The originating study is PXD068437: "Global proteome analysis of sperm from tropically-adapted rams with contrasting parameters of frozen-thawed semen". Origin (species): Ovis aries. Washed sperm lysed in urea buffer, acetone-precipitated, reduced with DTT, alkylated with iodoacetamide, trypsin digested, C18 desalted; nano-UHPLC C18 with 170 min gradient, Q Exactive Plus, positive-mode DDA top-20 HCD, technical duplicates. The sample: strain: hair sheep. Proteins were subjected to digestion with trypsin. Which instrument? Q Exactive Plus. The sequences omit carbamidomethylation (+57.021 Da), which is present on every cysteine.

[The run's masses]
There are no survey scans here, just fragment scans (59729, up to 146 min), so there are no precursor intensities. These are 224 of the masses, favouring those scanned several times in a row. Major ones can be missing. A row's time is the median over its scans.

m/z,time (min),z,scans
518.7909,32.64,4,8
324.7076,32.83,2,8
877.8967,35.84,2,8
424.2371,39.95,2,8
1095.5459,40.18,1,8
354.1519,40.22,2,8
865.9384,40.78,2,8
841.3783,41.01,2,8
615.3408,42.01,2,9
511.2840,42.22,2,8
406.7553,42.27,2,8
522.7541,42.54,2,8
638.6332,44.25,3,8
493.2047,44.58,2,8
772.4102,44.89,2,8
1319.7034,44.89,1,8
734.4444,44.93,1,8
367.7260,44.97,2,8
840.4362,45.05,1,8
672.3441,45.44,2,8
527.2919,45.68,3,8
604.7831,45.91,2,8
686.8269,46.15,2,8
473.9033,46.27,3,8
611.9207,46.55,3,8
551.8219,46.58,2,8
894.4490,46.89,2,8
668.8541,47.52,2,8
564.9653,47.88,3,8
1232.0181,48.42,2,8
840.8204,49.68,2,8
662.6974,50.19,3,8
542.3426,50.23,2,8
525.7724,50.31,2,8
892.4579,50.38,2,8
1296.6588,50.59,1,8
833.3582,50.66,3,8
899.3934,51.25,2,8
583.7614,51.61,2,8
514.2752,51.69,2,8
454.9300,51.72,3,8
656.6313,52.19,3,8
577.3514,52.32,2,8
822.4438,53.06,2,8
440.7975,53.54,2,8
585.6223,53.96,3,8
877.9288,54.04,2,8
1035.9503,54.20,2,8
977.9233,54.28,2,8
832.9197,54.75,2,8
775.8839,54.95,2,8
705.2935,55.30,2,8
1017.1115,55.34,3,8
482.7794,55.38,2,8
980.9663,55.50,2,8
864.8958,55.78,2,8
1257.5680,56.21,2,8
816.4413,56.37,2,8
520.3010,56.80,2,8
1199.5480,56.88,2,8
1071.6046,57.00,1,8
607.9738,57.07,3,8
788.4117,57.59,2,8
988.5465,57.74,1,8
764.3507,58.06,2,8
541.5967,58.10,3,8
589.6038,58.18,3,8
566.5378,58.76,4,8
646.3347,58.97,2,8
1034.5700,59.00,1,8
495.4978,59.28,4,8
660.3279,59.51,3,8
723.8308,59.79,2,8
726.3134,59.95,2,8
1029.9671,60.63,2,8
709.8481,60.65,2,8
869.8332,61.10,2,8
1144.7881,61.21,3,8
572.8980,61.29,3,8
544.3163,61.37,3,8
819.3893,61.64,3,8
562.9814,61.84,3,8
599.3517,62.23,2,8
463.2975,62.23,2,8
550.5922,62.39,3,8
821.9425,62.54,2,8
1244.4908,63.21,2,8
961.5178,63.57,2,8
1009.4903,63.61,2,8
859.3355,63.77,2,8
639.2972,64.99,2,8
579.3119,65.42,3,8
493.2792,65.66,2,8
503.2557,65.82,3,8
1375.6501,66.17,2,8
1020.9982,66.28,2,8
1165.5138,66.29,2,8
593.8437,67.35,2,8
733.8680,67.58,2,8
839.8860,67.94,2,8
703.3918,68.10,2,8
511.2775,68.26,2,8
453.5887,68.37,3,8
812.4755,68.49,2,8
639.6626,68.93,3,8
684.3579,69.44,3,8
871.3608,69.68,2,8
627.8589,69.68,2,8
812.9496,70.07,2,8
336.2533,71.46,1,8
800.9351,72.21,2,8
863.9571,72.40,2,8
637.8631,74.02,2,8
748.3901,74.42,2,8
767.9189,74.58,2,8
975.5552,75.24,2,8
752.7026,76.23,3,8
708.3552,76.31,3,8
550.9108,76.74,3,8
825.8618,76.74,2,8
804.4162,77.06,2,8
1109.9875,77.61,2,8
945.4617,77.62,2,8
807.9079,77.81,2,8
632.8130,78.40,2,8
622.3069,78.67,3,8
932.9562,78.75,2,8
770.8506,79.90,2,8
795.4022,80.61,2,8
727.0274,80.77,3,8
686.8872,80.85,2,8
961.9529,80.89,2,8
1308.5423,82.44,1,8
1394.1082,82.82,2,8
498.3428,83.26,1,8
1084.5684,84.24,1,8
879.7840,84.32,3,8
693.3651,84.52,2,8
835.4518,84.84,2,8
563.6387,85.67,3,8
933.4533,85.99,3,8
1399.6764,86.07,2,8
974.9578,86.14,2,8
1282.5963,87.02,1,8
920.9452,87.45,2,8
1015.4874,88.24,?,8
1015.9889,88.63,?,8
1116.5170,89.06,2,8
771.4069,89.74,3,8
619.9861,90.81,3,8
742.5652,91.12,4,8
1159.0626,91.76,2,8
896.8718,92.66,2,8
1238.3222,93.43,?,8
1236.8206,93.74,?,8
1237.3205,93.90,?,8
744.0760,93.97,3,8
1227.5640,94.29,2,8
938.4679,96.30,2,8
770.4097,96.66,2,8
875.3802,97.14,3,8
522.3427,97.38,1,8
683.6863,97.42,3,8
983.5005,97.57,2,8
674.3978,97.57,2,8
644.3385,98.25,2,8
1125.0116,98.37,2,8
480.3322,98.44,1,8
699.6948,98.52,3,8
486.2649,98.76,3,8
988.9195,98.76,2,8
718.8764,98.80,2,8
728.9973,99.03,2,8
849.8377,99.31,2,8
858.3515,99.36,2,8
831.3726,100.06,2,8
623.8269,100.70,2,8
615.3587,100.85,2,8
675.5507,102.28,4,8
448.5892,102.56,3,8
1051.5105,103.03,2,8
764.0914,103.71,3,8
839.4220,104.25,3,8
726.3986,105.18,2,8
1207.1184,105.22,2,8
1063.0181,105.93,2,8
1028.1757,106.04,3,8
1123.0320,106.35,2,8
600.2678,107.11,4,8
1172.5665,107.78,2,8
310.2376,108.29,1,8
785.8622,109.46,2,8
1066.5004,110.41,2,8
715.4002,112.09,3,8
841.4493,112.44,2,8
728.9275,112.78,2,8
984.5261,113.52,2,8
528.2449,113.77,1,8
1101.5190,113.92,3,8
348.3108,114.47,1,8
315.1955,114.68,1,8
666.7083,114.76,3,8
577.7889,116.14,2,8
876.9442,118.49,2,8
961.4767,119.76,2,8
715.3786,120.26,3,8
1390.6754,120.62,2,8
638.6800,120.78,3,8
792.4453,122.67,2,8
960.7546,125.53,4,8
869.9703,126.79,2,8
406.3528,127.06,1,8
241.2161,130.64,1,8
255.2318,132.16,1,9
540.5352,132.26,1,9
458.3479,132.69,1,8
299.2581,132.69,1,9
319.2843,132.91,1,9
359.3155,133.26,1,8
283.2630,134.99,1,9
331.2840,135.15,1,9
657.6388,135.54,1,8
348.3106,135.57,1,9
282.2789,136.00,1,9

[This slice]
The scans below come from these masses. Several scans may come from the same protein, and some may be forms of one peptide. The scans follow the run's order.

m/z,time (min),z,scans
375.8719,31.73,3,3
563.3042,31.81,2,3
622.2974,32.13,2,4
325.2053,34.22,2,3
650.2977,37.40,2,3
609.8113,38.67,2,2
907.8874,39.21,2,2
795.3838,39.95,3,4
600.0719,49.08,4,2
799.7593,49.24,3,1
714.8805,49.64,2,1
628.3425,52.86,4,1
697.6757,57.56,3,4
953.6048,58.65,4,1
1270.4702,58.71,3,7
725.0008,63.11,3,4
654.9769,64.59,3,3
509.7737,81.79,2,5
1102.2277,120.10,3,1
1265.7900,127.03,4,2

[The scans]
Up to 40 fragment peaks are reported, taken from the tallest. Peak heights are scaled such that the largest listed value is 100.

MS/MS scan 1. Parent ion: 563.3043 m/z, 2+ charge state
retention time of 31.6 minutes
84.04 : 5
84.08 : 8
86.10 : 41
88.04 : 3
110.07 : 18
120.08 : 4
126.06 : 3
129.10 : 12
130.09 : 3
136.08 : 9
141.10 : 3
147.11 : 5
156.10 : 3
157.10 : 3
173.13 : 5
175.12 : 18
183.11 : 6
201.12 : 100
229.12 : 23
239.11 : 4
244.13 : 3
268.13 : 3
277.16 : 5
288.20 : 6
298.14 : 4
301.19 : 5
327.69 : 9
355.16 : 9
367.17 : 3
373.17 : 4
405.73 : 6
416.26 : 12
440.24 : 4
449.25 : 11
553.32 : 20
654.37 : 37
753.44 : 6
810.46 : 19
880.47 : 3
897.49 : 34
Candidates, best first:
#1 DLSGVTHQLR [0.99]
Ion assignments: 175.12 is y1; 288.20 is y2; 416.26 is y3; 553.32 is y4; 654.37 is y5; 327.69 is y5++; 753.44 is y6; 810.46 is y7; 405.73 is y7++; 897.49 is y8; 449.25 is y8++; 229.12 is b2; 373.17 is b4; 880.47 is y8-NH3; 440.24 is y8-H2O++; 298.14 is b3-H2O; 355.16 is b4-H2O; 88.04 is a1; 201.12 is a2; 129.10 is internal GV-CO; 157.10 is internal GV; 239.11 is internal TH; 244.13 is internal SGV; 367.17 is internal THQ; 84.04 is imm. Q-NH3; 86.10 is imm. L/I; 110.07 is imm. H

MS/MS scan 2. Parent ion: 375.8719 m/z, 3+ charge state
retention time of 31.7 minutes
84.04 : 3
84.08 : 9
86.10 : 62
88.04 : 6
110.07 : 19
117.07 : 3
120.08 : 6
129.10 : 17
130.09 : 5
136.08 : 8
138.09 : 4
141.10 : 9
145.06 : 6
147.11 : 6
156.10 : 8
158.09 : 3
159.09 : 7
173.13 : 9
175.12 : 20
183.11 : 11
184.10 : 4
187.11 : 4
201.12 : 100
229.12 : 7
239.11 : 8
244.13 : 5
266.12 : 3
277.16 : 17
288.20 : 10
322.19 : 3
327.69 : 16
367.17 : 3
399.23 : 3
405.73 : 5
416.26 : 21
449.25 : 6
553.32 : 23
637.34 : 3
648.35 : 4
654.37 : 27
Same neutral mass as scan 1, in a different charge state and at about the same time. Shared peaks include scan 1's y1, y2, y3, y4, y5, y5++, y7++ and y8++.
Candidates, best first:
#1 DLSGVTHQLR [0.99]
Ion assignments: 175.12 is y1; 288.20 is y2; 416.26 is y3; 553.32 is y4; 277.16 is y4++; 654.37 is y5; 327.69 is y5++; 405.73 is y7++; 449.25 is y8++; 229.12 is b2; 158.09 is y1-NH3; 399.23 is y3-NH3; 637.34 is y5-NH3; 88.04 is a1; 201.12 is a2; 117.07 is internal SG-CO; 145.06 is internal SG; 239.11 is internal TH; 244.13 is internal SGV; 266.12 is internal HQ; 367.17 is internal THQ; 84.04 is imm. Q-NH3; 86.10 is imm. L/I; 110.07 is imm. H

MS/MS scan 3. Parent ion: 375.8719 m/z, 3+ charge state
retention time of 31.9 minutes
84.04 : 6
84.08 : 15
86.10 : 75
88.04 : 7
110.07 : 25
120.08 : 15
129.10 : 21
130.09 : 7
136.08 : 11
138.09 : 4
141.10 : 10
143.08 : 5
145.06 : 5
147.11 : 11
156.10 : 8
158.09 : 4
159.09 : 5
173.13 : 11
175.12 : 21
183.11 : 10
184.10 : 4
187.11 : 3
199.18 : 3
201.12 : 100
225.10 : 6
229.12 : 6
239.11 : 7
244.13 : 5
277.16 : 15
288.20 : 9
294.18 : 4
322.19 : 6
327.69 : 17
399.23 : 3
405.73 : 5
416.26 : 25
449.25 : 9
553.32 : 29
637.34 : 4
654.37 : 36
The same precursor as scan 2 and at about the same time. Shared peaks include scan 2's y2, y3, y4, y4++, y5, y5++, y7++ and y8++.
Candidates, best first:
#1 DLSGVTHQLR [0.99]
Ion assignments: 175.12 is y1; 288.20 is y2; 416.26 is y3; 553.32 is y4; 277.16 is y4++; 654.37 is y5; 327.69 is y5++; 405.73 is y7++; 449.25 is y8++; 229.12 is b2; 158.09 is y1-NH3; 399.23 is y3-NH3; 637.34 is y5-NH3; 88.04 is a1; 201.12 is a2; 145.06 is internal SG; 239.11 is internal TH; 244.13 is internal SGV; 84.04 is imm. Q-NH3; 86.10 is imm. L/I; 110.07 is imm. H

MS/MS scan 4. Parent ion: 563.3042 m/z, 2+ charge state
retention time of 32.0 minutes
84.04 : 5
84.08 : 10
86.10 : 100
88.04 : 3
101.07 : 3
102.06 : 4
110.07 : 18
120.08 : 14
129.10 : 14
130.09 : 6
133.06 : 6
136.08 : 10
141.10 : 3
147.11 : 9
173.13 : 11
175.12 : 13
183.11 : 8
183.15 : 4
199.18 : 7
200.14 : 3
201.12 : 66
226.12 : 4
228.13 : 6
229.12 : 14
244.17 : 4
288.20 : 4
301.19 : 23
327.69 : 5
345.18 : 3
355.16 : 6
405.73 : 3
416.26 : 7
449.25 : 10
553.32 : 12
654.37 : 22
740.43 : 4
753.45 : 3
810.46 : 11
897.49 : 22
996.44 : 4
Same neutral mass as scan 2, in a different charge state and at about the same time. Shared peaks include scan 2's y1, y2, y3, y4, y5, y5++, y7++ and y8++.
Candidates, best first:
#1 DLSGVTHQLR [0.99]
Ion assignments: 175.12 is y1; 288.20 is y2; 416.26 is y3; 553.32 is y4; 654.37 is y5; 327.69 is y5++; 810.46 is y7; 405.73 is y7++; 897.49 is y8; 449.25 is y8++; 229.12 is b2; 355.16 is b4-H2O; 88.04 is a1; 201.12 is a2; 345.18 is internal SGVT; 84.04 is imm. Q-NH3; 86.10 is imm. L/I; 101.07 is imm. Q; 110.07 is imm. H

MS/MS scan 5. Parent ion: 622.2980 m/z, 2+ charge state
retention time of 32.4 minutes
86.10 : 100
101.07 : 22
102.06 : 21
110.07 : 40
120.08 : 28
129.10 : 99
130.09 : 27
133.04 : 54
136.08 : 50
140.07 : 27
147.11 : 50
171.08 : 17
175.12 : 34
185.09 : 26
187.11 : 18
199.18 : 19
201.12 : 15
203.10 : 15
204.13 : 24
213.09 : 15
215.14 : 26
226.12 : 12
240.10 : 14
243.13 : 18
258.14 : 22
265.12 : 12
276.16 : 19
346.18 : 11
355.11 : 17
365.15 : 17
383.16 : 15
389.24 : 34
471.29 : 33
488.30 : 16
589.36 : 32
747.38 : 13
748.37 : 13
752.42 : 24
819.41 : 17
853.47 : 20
Candidates, best first:
#1 ETCTYTVLEK [0.99]
Ion assignments: 147.11 is y1; 276.16 is y2; 389.24 is y3; 488.30 is y4; 589.36 is y5; 752.42 is y6; 853.47 is y7; 129.10 is y1-H2O; 130.09 is y1-NH3; 258.14 is y2-H2O; 213.09 is b2-H2O; 102.06 is a1; 203.10 is a2; 201.12 is internal TV; 215.14 is internal LE-CO; 243.13 is internal LE; 265.12 is internal TY; 86.10 is imm. L/I; 133.04 is imm. C(cam); 136.08 is imm. Y

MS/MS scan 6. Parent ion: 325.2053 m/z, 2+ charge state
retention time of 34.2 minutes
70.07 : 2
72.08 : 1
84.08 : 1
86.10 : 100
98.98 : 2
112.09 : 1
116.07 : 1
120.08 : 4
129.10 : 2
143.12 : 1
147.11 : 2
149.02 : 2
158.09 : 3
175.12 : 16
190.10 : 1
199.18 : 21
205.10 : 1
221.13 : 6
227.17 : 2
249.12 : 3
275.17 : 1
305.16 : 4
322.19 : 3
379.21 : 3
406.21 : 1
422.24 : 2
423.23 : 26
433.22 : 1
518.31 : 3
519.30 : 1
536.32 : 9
Candidates, best first: not identified

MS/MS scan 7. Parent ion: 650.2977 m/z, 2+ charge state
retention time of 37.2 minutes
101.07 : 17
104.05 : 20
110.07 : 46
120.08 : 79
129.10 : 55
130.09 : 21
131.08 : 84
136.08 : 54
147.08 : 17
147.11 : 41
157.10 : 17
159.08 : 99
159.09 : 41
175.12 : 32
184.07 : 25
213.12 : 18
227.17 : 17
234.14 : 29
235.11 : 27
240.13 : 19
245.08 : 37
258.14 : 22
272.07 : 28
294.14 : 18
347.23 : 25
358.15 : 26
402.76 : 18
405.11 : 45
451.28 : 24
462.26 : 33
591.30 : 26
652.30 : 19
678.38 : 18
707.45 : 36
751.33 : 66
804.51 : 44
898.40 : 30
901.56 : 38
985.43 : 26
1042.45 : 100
Candidates, best first:
#1 SAVGSFCEDLSK [0.99]
Ion assignments: 147.11 is y1; 234.14 is y2; 347.23 is y3; 462.26 is y4; 591.30 is y5; 751.33 is y6; 898.40 is y7; 985.43 is y8; 1042.45 is y9; 159.08 is b2; 258.14 is b3; 129.10 is y1-H2O; 130.09 is y1-NH3; 240.13 is b3-H2O; 131.08 is a2; 157.10 is internal VG; 235.11 is internal SF; 245.08 is internal ED; 405.11 is internal CED; 120.08 is imm. F

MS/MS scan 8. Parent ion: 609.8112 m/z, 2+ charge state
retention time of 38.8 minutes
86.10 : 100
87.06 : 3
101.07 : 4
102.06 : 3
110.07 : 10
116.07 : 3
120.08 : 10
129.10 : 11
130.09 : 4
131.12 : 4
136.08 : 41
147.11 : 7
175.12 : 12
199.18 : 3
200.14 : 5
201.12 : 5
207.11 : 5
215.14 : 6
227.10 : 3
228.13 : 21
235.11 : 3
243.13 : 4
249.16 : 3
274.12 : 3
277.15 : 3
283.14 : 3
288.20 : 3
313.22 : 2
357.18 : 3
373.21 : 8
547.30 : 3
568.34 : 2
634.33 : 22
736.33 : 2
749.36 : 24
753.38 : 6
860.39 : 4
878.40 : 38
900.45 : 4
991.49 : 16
Candidates, best first:
#1 GGIIEDSCVLR [0.99]
Ion assignments: 175.12 is y1; 288.20 is y2; 547.30 is y4; 634.33 is y5; 749.36 is y6; 878.40 is y7; 991.49 is y8; 228.13 is b3; 860.39 is y7-H2O; 87.06 is a2; 200.14 is a3; 215.14 is internal IE-CO; 243.13 is internal IE; 86.10 is imm. L/I; 102.06 is imm. E

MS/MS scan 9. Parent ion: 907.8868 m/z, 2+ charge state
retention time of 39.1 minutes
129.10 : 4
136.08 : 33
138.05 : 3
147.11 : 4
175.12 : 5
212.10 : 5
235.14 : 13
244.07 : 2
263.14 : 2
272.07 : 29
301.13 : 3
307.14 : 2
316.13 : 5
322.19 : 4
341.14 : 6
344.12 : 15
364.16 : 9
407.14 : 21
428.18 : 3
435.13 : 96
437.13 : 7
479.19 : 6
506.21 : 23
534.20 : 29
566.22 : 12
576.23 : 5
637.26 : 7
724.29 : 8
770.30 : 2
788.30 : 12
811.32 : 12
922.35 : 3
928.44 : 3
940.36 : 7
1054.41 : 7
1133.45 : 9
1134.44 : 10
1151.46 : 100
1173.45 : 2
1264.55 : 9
Candidates, best first:
#1 QCYVIPNESSASDGCK [0.99]
Ion assignments: 147.11 is y1; 307.14 is y2; 364.16 is y3; 479.19 is y4; 566.22 is y5; 637.26 is y6; 724.29 is y7; 811.32 is y8; 940.36 is y9; 1054.41 is y10; 1151.46 is y11; 576.23 is y11++; 1264.55 is y12; 129.10 is y1-H2O; 922.35 is y9-H2O; 1133.45 is y11-H2O; 1134.44 is y11-NH3; 272.07 is b2-NH3; 435.13 is b3-NH3; 534.20 is b4-NH3; 212.10 is internal PN; 235.14 is internal YV-CO; 263.14 is internal YV; 341.14 is internal PNE; 428.18 is internal PNES; 136.08 is imm. Y

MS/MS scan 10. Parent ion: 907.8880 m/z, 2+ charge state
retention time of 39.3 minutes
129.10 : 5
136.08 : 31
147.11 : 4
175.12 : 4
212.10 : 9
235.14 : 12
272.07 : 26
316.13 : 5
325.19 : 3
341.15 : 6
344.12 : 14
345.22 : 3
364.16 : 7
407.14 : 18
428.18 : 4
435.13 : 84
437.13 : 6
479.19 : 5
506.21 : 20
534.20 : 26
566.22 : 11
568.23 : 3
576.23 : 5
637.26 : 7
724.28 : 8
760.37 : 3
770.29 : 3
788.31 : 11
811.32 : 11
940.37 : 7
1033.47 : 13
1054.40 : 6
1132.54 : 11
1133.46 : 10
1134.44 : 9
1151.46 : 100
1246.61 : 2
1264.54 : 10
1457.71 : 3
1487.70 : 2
The same precursor as scan 9 and at about the same time. The peaks in common include that scan's y5, y6, y8, y9, y10, y11, y11++ and y12.
Candidates, best first:
#1 QCYVIPNESSASDGCK [0.99]
Ion assignments: 147.11 is y1; 364.16 is y3; 479.19 is y4; 566.22 is y5; 637.26 is y6; 811.32 is y8; 940.37 is y9; 1054.40 is y10; 1151.46 is y11; 576.23 is y11++; 1264.54 is y12; 129.10 is y1-H2O; 1133.46 is y11-H2O; 1134.44 is y11-NH3; 272.07 is b2-NH3; 435.13 is b3-NH3; 534.20 is b4-NH3; 212.10 is internal PN; 325.19 is internal IPN; 341.15 is internal PNE; 428.18 is internal PNES; 136.08 is imm. Y

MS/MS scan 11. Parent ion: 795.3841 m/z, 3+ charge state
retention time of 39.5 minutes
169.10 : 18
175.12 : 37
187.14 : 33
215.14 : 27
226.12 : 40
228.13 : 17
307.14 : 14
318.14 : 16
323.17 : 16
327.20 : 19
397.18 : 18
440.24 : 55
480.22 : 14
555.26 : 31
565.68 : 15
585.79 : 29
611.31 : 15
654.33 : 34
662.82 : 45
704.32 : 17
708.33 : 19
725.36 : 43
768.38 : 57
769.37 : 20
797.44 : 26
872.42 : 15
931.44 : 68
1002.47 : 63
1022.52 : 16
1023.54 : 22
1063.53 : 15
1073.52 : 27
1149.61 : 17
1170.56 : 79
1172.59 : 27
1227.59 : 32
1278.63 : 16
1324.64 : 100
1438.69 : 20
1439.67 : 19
Candidates, best first:
#1 TSFPQGNTLNPGPAAYNVDQHR [0.99]
Ion assignments: 175.12 is y1; 440.24 is y3; 555.26 is y4; 654.33 is y5; 768.38 is y6; 931.44 is y7; 1002.47 is y8; 1073.52 is y9; 1170.56 is y10; 585.79 is y10++; 1227.59 is y11; 1324.64 is y12; 662.82 is y12++; 1438.69 is y13; 318.14 is b3-H2O; 169.10 is internal PA; 187.14 is internal TL-CO; 215.14 is internal TL; 226.12 is internal PQ; 228.13 is internal LN; 323.17 is internal PGPA; 397.18 is internal PQGN; 480.22 is internal VDQH; 611.31 is internal PQGNTL

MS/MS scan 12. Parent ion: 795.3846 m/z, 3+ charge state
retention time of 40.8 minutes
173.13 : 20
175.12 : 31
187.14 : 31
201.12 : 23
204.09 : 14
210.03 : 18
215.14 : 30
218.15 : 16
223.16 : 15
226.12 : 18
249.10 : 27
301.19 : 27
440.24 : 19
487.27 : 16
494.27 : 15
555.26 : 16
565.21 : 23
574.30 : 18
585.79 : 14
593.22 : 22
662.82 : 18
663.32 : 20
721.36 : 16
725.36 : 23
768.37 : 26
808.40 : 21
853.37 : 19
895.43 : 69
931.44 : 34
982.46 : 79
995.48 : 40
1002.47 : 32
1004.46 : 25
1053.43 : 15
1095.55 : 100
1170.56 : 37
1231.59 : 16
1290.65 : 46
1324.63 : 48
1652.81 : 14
The same precursor as scan 11. Shared peaks include scan 11's y4, y6, y7, y8, y10, y10++, y12 and y12++.
Candidates, best first:
#1 TSFPQGNTLNPGPAAYNVDQHR [0.90]
Ion assignments: 175.12 is y1; 440.24 is y3; 555.26 is y4; 768.37 is y6; 931.44 is y7; 1002.47 is y8; 1170.56 is y10; 585.79 is y10++; 1324.63 is y12; 662.82 is y12++; 1652.81 is y15; 226.12 is internal GPA; 663.32 is y12++ M+1

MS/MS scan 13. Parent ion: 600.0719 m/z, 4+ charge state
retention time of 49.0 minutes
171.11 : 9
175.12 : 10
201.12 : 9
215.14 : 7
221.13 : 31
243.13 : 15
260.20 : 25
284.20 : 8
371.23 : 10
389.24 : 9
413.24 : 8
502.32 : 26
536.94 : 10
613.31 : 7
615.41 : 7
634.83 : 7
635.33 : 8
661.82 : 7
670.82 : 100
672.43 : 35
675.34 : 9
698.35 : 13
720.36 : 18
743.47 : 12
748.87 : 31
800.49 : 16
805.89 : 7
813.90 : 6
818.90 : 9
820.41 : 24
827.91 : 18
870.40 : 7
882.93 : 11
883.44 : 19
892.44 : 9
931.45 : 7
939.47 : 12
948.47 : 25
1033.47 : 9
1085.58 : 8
Candidates, best first:
#1 VSRPEELREEDVGTGAGLLEIK [0.99]
Ion assignments: 260.20 is y2; 389.24 is y3; 502.32 is y4; 615.41 is y5; 672.43 is y6; 743.47 is y7; 800.49 is y8; 698.35 is b6; 613.31 is b10++; 670.82 is b11++; 720.36 is b12++; 748.87 is b13++; 827.91 is b15++; 948.47 is b18++; 371.23 is y3-H2O; 661.82 is b11-H2O++; 818.90 is b15-H2O++; 882.93 is b17-H2O++; 939.47 is b18-H2O++; 171.11 is internal GL; 215.14 is internal EL-CO; 243.13 is internal EL; 284.20 is internal GLL; 413.24 is internal GLLE; 883.44 is b17-H2O++ M+1

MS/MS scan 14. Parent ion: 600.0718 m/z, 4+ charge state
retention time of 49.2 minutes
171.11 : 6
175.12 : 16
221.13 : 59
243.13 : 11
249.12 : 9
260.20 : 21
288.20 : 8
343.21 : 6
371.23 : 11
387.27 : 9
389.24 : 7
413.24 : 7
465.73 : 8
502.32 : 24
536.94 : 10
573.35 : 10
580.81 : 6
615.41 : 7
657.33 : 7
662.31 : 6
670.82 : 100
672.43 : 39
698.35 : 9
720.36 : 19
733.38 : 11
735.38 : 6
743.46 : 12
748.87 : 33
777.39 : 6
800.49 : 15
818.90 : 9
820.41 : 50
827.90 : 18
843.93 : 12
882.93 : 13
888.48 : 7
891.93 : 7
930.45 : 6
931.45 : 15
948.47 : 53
Same precursor as scan 13 and at about the same time. Recurring here: scan 13's b18++, y2, y3, y4, y5, y6, y7 and y8.
Candidates, best first:
#1 VSRPEELREEDVGTGAGLLEIK [0.99]
Ion assignments: 260.20 is y2; 389.24 is y3; 502.32 is y4; 615.41 is y5; 672.43 is y6; 743.46 is y7; 800.49 is y8; 343.21 is b3; 698.35 is b6; 670.82 is b11++; 720.36 is b12++; 748.87 is b13++; 827.90 is b15++; 891.93 is b17++; 948.47 is b18++; 371.23 is y3-H2O; 662.31 is b11-NH3++; 818.90 is b15-H2O++; 882.93 is b17-H2O++; 171.11 is internal GL; 243.13 is internal EL; 413.24 is internal GLLE

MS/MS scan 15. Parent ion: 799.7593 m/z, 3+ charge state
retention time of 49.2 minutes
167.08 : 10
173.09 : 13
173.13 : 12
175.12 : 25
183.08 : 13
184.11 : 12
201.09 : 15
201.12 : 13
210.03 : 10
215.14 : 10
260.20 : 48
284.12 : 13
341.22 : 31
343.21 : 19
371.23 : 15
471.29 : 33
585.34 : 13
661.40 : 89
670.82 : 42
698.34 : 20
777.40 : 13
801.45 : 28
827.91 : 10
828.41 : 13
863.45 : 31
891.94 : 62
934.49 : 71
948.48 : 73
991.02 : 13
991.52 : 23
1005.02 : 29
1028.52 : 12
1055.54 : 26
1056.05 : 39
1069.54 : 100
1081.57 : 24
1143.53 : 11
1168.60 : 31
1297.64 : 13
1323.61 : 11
The same neutral mass as scan 14, at another charge and at about the same time. Shared peaks include that scan's b3, b6, b11++, b15++, b17++, b18++ and y2.
Candidates, best first:
#1 VSRPEELREEDVGTGAGLLEIK [0.90]
Ion assignments: 260.20 is y2; 343.21 is b3; 698.34 is b6; 670.82 is b11++; 827.91 is b15++; 891.94 is b17++; 948.48 is b18++; 1005.02 is b19++; 1069.54 is b20++; 371.23 is y3-H2O; 1323.61 is b11-NH3; 828.41 is b15++ M+1

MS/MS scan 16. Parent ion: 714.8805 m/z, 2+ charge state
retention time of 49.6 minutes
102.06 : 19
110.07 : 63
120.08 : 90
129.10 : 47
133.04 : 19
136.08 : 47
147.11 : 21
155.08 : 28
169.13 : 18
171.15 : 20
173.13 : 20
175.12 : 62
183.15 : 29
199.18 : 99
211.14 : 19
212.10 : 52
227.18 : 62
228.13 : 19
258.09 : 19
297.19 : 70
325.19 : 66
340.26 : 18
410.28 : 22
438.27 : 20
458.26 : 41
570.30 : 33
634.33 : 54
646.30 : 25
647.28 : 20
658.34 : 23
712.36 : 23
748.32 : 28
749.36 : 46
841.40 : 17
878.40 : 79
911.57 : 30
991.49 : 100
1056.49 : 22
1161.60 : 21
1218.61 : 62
Relative to scan 8, the neutral mass is about 210.14 Da heavier. Recurring here: scan 8's y1, y5, y6, y7 and y8. Moved by the same mass: that scan's b3 to 438.27 (b5 here).
Candidates, best first:
#1 IPGGIIEDSCVLR [0.99]
Ion assignments: 175.12 is y1; 634.33 is y5; 749.36 is y6; 878.40 is y7; 991.49 is y8; 1161.60 is y10; 1218.61 is y11; 658.34 is y12++; 211.14 is b2; 325.19 is b4; 438.27 is b5; 183.15 is a2; 297.19 is a4; 410.28 is a5; 212.10 is internal PGG; 228.13 is internal GGI; 102.06 is imm. E; 133.04 is imm. C(cam)

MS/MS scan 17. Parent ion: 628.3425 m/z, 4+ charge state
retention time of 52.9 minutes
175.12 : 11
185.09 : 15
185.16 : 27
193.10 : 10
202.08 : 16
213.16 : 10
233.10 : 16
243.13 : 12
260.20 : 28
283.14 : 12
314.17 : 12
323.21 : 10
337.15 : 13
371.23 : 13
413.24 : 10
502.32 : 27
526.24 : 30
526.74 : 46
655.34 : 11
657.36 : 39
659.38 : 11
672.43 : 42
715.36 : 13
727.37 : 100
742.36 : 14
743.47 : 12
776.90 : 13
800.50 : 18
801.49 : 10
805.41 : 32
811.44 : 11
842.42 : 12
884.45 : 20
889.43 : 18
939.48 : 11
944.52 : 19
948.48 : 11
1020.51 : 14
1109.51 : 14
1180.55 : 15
Compared with scan 13, the neutral mass is about 113.08 Da heavier. The peaks in common include that scan's y2, y4, y6 and y7. Moved by the same mass, divided by the ion's charge: that scan's b11++ to 727.37 (b12++ here), b12++ to 776.90 (b13++ here), b13++ to 805.41 (b14++ here), b15++ to 884.45 (b16++ here).
Candidates, best first:
#1 IVSRPEELREEDVGTGAGLLEIK [0.99]
Ion assignments: 260.20 is y2; 502.32 is y4; 672.43 is y6; 743.47 is y7; 213.16 is b2; 727.37 is b12++; 776.90 is b13++; 805.41 is b14++; 884.45 is b16++; 948.48 is b18++; 371.23 is y3-H2O; 939.48 is b18-H2O++; 185.16 is a2; 243.13 is internal EL; 413.24 is internal GLLE

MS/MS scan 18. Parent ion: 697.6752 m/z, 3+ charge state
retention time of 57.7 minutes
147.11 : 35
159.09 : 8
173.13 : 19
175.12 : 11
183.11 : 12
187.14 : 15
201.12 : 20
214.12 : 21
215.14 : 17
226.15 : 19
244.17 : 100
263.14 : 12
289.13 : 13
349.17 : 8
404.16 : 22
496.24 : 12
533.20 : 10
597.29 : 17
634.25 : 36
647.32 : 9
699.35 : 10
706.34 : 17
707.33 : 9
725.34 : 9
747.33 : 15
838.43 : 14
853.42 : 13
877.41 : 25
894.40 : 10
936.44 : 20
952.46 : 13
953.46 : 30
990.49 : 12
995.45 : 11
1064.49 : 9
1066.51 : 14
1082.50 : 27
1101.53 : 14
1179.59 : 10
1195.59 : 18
Candidates, best first:
#1 KIGDEYFTFITECKDPK [0.90]
Ion assignments: 147.11 is y1; 244.17 is y2; 647.32 is y5; 877.41 is y7; 990.49 is y8; 706.34 is b6; 853.42 is b7; 1101.53 is b9; 226.15 is y2-H2O; 263.14 is b5-H2O++; 936.44 is b8-H2O; 404.16 is internal CKD; 533.20 is internal ECKD
Likely also present: VTLEDLQTFSDK [z=2] - 201.12 is b2; 349.17 is y3; 496.24 is y4; 597.29 is y5; 838.43 is y7; 953.46 is y8; 1082.50 is y9; 1195.59 is y10

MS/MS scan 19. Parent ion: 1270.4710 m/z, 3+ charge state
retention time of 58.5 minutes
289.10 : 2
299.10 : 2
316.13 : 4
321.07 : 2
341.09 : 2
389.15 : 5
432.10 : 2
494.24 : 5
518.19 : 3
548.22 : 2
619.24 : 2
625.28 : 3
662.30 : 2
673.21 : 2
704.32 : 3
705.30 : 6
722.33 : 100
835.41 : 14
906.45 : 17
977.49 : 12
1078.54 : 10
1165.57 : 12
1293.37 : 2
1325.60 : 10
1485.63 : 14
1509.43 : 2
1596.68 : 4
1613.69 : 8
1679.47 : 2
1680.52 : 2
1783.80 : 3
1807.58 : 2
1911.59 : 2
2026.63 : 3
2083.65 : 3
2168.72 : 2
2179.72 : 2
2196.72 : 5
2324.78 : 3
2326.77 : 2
Candidates, best first:
#1 SDWETDNCESCHCDDDGIQCCSTAAIPMGFDR [0.99]
Ion assignments: 494.24 is y4; 625.28 is y5; 722.33 is y6; 835.41 is y7; 906.45 is y8; 977.49 is y9; 1078.54 is y10; 1165.57 is y11; 1325.60 is y12; 1485.63 is y13; 1613.69 is y14; 1783.80 is y16; 389.15 is b3; 518.19 is b4; 619.24 is b5; 1911.59 is b15; 2026.63 is b16; 2083.65 is b17; 2196.72 is b18; 2324.78 is b19; 704.32 is y6-H2O; 705.30 is y6-NH3; 2168.72 is a18; 289.10 is internal QC; 316.13 is internal WE; 321.07 is internal CC; 548.22 is internal PMGFD

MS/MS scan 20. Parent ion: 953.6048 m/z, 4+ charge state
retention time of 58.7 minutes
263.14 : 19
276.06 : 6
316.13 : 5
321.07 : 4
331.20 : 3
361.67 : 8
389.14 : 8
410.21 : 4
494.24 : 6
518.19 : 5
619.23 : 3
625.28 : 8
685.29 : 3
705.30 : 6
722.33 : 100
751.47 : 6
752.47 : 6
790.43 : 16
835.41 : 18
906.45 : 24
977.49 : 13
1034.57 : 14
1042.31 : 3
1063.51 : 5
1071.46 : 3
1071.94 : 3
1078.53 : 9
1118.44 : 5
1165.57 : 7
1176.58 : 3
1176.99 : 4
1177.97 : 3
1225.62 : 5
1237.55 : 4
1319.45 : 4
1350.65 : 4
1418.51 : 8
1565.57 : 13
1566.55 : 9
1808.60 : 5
Candidates, best first:
#1 SDWETDNCESCHCDDDGIQCCSTAAIPMGFDR at M+2 [0.80]
#2 SDWETDN(+0.98)CESCHCDDDGIQCCSTAAIPMGFDR at M+1 [0.05]
The 1 Da shift has two readings: isotope or deamidation.
Ion assignments for the leading candidate: 494.24 is y4; 625.28 is y5; 722.33 is y6; 361.67 is y6++; 835.41 is y7; 906.45 is y8; 977.49 is y9; 1078.53 is y10; 1165.57 is y11; 389.14 is b3; 518.19 is b4; 619.23 is b5; 1042.31 is b17++; 705.30 is y6-NH3; 276.06 is internal CD; 316.13 is internal WE; 321.07 is internal CC

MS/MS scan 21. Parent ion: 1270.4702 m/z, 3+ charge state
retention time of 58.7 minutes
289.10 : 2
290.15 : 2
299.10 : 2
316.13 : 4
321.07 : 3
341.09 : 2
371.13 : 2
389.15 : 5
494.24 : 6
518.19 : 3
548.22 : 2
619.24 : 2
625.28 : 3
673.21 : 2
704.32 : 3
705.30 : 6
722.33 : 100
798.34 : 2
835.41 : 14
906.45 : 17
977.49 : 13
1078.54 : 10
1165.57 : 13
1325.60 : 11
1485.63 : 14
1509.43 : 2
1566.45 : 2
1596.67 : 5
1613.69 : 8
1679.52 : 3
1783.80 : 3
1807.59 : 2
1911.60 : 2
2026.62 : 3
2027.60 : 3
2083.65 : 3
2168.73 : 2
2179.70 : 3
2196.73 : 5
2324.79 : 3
The same precursor as scan 19 and at about the same time. The peaks in common include scan 19's y8, y9, y10, y11, y12, y13, y14 and y16.
Candidates, best first:
#1 SDWETDNCESCHCDDDGIQCCSTAAIPMGFDR [0.99]
Ion assignments: 290.15 is y2; 494.24 is y4; 625.28 is y5; 722.33 is y6; 835.41 is y7; 906.45 is y8; 977.49 is y9; 1078.54 is y10; 1165.57 is y11; 1325.60 is y12; 1485.63 is y13; 1613.69 is y14; 1783.80 is y16; 389.15 is b3; 518.19 is b4; 619.24 is b5; 1911.60 is b15; 2026.62 is b16; 2083.65 is b17; 2196.73 is b18; 2324.79 is b19; 704.32 is y6-H2O; 705.30 is y6-NH3; 1596.67 is y14-NH3; 798.34 is y14-H2O++; 371.13 is b3-H2O; 2179.70 is b18-NH3; 2168.73 is a18; 289.10 is internal QC; 316.13 is internal WE; 321.07 is internal CC; 548.22 is internal PMGFD

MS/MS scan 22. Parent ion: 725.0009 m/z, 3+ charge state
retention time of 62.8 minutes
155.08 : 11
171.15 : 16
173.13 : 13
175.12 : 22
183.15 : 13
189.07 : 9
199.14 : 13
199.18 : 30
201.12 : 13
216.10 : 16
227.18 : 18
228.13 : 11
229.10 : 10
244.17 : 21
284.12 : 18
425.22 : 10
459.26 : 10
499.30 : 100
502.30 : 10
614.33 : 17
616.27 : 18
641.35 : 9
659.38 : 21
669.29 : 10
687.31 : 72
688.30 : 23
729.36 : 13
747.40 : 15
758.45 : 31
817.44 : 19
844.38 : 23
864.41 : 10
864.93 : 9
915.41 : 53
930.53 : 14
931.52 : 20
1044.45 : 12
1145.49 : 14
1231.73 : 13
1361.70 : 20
Candidates, best first:
#1 HSDYLAPMLTEADDDPLGGR [0.99]
Ion assignments: 175.12 is y1; 499.30 is y5; 614.33 is y6; 729.36 is y7; 844.38 is y8; 1044.45 is y10; 1145.49 is y11; 616.27 is b5; 687.31 is b6; 915.41 is b8; 669.29 is b6-H2O; 228.13 is internal LGG; 229.10 is internal PM

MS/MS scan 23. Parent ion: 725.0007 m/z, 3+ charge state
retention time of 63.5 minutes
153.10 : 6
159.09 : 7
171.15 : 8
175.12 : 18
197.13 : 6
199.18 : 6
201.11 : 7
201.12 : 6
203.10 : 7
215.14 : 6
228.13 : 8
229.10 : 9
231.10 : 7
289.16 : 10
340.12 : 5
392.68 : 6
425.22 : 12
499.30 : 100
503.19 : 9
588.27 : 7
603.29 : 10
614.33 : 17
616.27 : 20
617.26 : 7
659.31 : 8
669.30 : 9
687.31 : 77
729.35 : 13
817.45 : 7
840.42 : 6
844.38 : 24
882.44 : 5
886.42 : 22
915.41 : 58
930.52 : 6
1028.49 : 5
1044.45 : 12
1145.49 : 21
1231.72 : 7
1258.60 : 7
Same precursor as scan 22. Recurring here: scan 22's b8, y1, y5, y6, y7, y8, y10 and y11.
Candidates, best first:
#1 HSDYLAPMLTEADDDPLGGR [0.99]
Ion assignments: 175.12 is y1; 289.16 is y3; 499.30 is y5; 614.33 is y6; 729.35 is y7; 844.38 is y8; 1044.45 is y10; 1145.49 is y11; 340.12 is b3; 503.19 is b4; 616.27 is b5; 687.31 is b6; 392.68 is b7++; 915.41 is b8; 1028.49 is b9; 669.30 is b6-H2O; 588.27 is a5; 659.31 is a6; 197.13 is internal LT-H2O; 201.11 is internal PM-CO; 203.10 is internal TE-CO; 215.14 is internal LT; 228.13 is internal LGG; 229.10 is internal PM; 231.10 is internal TE

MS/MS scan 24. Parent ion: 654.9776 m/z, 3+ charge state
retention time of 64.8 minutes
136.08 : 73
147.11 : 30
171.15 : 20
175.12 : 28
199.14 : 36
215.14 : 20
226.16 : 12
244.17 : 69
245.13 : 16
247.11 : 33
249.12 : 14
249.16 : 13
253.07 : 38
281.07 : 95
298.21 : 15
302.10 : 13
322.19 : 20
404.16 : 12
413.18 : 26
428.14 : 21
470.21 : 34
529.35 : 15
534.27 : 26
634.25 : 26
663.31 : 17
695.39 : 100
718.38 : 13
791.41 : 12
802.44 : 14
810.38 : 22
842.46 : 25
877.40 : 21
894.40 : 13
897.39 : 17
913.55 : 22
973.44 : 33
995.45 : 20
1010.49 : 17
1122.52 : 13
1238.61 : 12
Relative to scan 18, this peptide measures about 128.09 Da lighter. Shared peaks include that scan's y1, y2 and y7. Shifted by that mass: that scan's b9 to 973.44 (b8 here).
Candidates, best first:
#1 IGDEYFTFITECKDPK [0.90]
Ion assignments: 147.11 is y1; 244.17 is y2; 877.40 is y7; 1238.61 is y10; 973.44 is b8; 226.16 is y2-H2O; 302.10 is internal GDE; 404.16 is internal CKD; 136.08 is imm. Y

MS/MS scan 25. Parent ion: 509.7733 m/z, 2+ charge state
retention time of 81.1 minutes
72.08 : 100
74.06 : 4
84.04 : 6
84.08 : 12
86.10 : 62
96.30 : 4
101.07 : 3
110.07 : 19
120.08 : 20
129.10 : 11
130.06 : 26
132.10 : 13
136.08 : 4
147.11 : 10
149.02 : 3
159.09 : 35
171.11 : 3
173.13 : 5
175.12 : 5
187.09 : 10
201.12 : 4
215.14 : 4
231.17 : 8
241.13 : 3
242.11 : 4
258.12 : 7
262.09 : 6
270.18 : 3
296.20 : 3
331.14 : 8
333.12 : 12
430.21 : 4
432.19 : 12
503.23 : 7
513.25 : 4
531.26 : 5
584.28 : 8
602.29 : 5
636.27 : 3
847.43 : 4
Candidates, best first:
#1 TCAVVAWVL [0.99]
Ion assignments: 132.10 is y1; 231.17 is y2; 262.09 is b2; 333.12 is b3; 432.19 is b4; 531.26 is b5; 602.29 is b6; 513.25 is b5-H2O; 584.28 is b6-H2O; 74.06 is a1; 171.11 is internal AV; 258.12 is internal AW; 270.18 is internal AVV; 331.14 is internal CAV; 430.21 is internal CAVV; 72.08 is imm. V; 86.10 is imm. L/I; 159.09 is imm. W

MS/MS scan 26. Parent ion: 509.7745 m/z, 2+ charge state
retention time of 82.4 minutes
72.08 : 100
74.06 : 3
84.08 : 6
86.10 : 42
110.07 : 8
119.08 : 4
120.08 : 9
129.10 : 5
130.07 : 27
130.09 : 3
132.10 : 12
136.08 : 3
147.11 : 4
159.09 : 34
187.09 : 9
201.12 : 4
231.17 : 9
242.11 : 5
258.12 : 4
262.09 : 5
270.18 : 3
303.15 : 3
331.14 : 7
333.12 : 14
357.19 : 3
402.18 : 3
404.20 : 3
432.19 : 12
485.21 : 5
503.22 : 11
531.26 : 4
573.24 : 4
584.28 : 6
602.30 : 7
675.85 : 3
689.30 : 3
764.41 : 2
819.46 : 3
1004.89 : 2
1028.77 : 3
Same precursor as scan 25. Shared peaks include that scan's b2, b3, b4, b5, b6, y1 and y2.
Candidates, best first:
#1 TCAVVAWVL [0.99]
Ion assignments: 132.10 is y1; 231.17 is y2; 262.09 is b2; 333.12 is b3; 432.19 is b4; 531.26 is b5; 602.30 is b6; 584.28 is b6-H2O; 74.06 is a1; 404.20 is a4; 258.12 is internal AW; 270.18 is internal AVV; 331.14 is internal CAV; 357.19 is internal VAW; 72.08 is imm. V; 86.10 is imm. L/I; 159.09 is imm. W

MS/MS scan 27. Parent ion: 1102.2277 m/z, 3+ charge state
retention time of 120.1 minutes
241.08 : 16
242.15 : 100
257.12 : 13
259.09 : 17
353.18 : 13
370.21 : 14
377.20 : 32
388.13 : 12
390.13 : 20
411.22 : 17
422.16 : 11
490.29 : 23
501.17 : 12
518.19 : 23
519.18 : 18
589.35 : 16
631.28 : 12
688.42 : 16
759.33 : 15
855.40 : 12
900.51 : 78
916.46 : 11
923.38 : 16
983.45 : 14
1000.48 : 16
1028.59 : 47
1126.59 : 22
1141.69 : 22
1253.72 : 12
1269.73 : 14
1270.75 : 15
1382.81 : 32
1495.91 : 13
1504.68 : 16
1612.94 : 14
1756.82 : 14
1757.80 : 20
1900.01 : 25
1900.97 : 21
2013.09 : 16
Candidates, best first:
#1 LQMEEEYIQQLCEDIIQLKPDVVITEK [0.99]
Ion assignments: 377.20 is y3; 490.29 is y4; 589.35 is y5; 688.42 is y6; 900.51 is y8; 1028.59 is y9; 1141.69 is y10; 1269.73 is y11; 1382.81 is y12; 1495.91 is y13; 1900.01 is y16; 2013.09 is y17; 242.15 is b2; 631.28 is b5; 923.38 is b7; 1126.59 is y19-NH3++; 241.08 is internal EE-H2O; 257.12 is internal QQ; 259.09 is internal EE; 370.21 is internal IQQ; 388.13 is internal EEE; 390.13 is internal MEE; 411.22 is internal PDVV; 422.16 is internal EEY; 518.19 is internal QMEE

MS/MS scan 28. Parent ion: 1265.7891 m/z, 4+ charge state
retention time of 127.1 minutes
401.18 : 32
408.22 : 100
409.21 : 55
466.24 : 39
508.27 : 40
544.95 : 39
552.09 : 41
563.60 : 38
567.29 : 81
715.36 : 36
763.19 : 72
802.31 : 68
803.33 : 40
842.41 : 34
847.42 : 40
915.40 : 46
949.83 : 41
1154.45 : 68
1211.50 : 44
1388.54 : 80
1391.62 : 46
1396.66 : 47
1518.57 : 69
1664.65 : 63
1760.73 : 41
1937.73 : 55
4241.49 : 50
Candidates, best first: not identified

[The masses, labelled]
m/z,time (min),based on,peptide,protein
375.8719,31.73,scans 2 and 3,DLSGVTHQLR,MSMB
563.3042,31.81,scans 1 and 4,DLSGVTHQLR,MSMB
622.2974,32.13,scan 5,ETCTYTVLEK,MSMB
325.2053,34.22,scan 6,unassigned,-
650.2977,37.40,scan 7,SAVGSFCEDLSK,Outer dense fiber protein 3B (A0A836AIE9)
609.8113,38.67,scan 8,GGIIEDSCVLR,T-complex protein 1 subunit gamma (A0A836D7I4)
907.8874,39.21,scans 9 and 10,QCYVIPNESSASDGCK,MSMB
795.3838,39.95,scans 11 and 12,TSFPQGNTLNPGPAAYNVDQHR,Outer dense fiber protein 3B (A0A836AIE9)
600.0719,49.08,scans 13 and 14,VSRPEELREEDVGTGAGLLEIK,T-complex protein 1 subunit gamma (A0A836D7I4)
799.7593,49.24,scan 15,VSRPEELREEDVGTGAGLLEIK,T-complex protein 1 subunit gamma (A0A836D7I4)
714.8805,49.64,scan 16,IPGGIIEDSCVLR,T-complex protein 1 subunit gamma (A0A836D7I4)
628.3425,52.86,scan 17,IVSRPEELREEDVGTGAGLLEIK,T-complex protein 1 subunit gamma (A0A836D7I4)
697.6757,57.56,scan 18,KIGDEYFTFITECKDPK,T-complex protein 1 subunit gamma (A0A836D7I4)
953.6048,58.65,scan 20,SDWETDNCESCHCDDDGIQCCSTAAIPMGFDR at M+2 (uncertain),MSMB
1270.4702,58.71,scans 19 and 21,SDWETDNCESCHCDDDGIQCCSTAAIPMGFDR,MSMB
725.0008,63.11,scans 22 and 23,HSDYLAPMLTEADDDPLGGR,Outer dense fiber protein 3B (A0A836AIE9)
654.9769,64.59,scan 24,IGDEYFTFITECKDPK,T-complex protein 1 subunit gamma (A0A836D7I4)
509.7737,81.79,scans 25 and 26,TCAVVAWVL,MSMB
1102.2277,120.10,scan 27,LQMEEEYIQQLCEDIIQLKPDVVITEK,T-complex protein 1 subunit gamma (A0A836D7I4)
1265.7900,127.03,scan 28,unassigned,-

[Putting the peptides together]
- Scans 1, 2, 3, 4, 5, 9, 10, 19, 20, 21, 25 and 26: 5 peptides of Uncharacterized protein (MSMB, A0AC11BUX4). These scans cover residues 55-112, 122-131 and 137-145 of its 145 residues.
- Scans 7, 11, 12, 22 and 23: 3 peptides of Outer dense fiber protein 3B (JEQ12_015278, A0A836AIE9). These scans cover residues 24-35, 63-84 and 95-114 of its 120 residues.
- Scans 8, 13, 14, 15, 16, 17, 18, 24 and 27: 7 peptides of T-complex protein 1 subunit gamma (JEQ12_000984, A0A836D7I4). These scans cover residues 204-216, 268-294 and 331-370 of its 953 residues.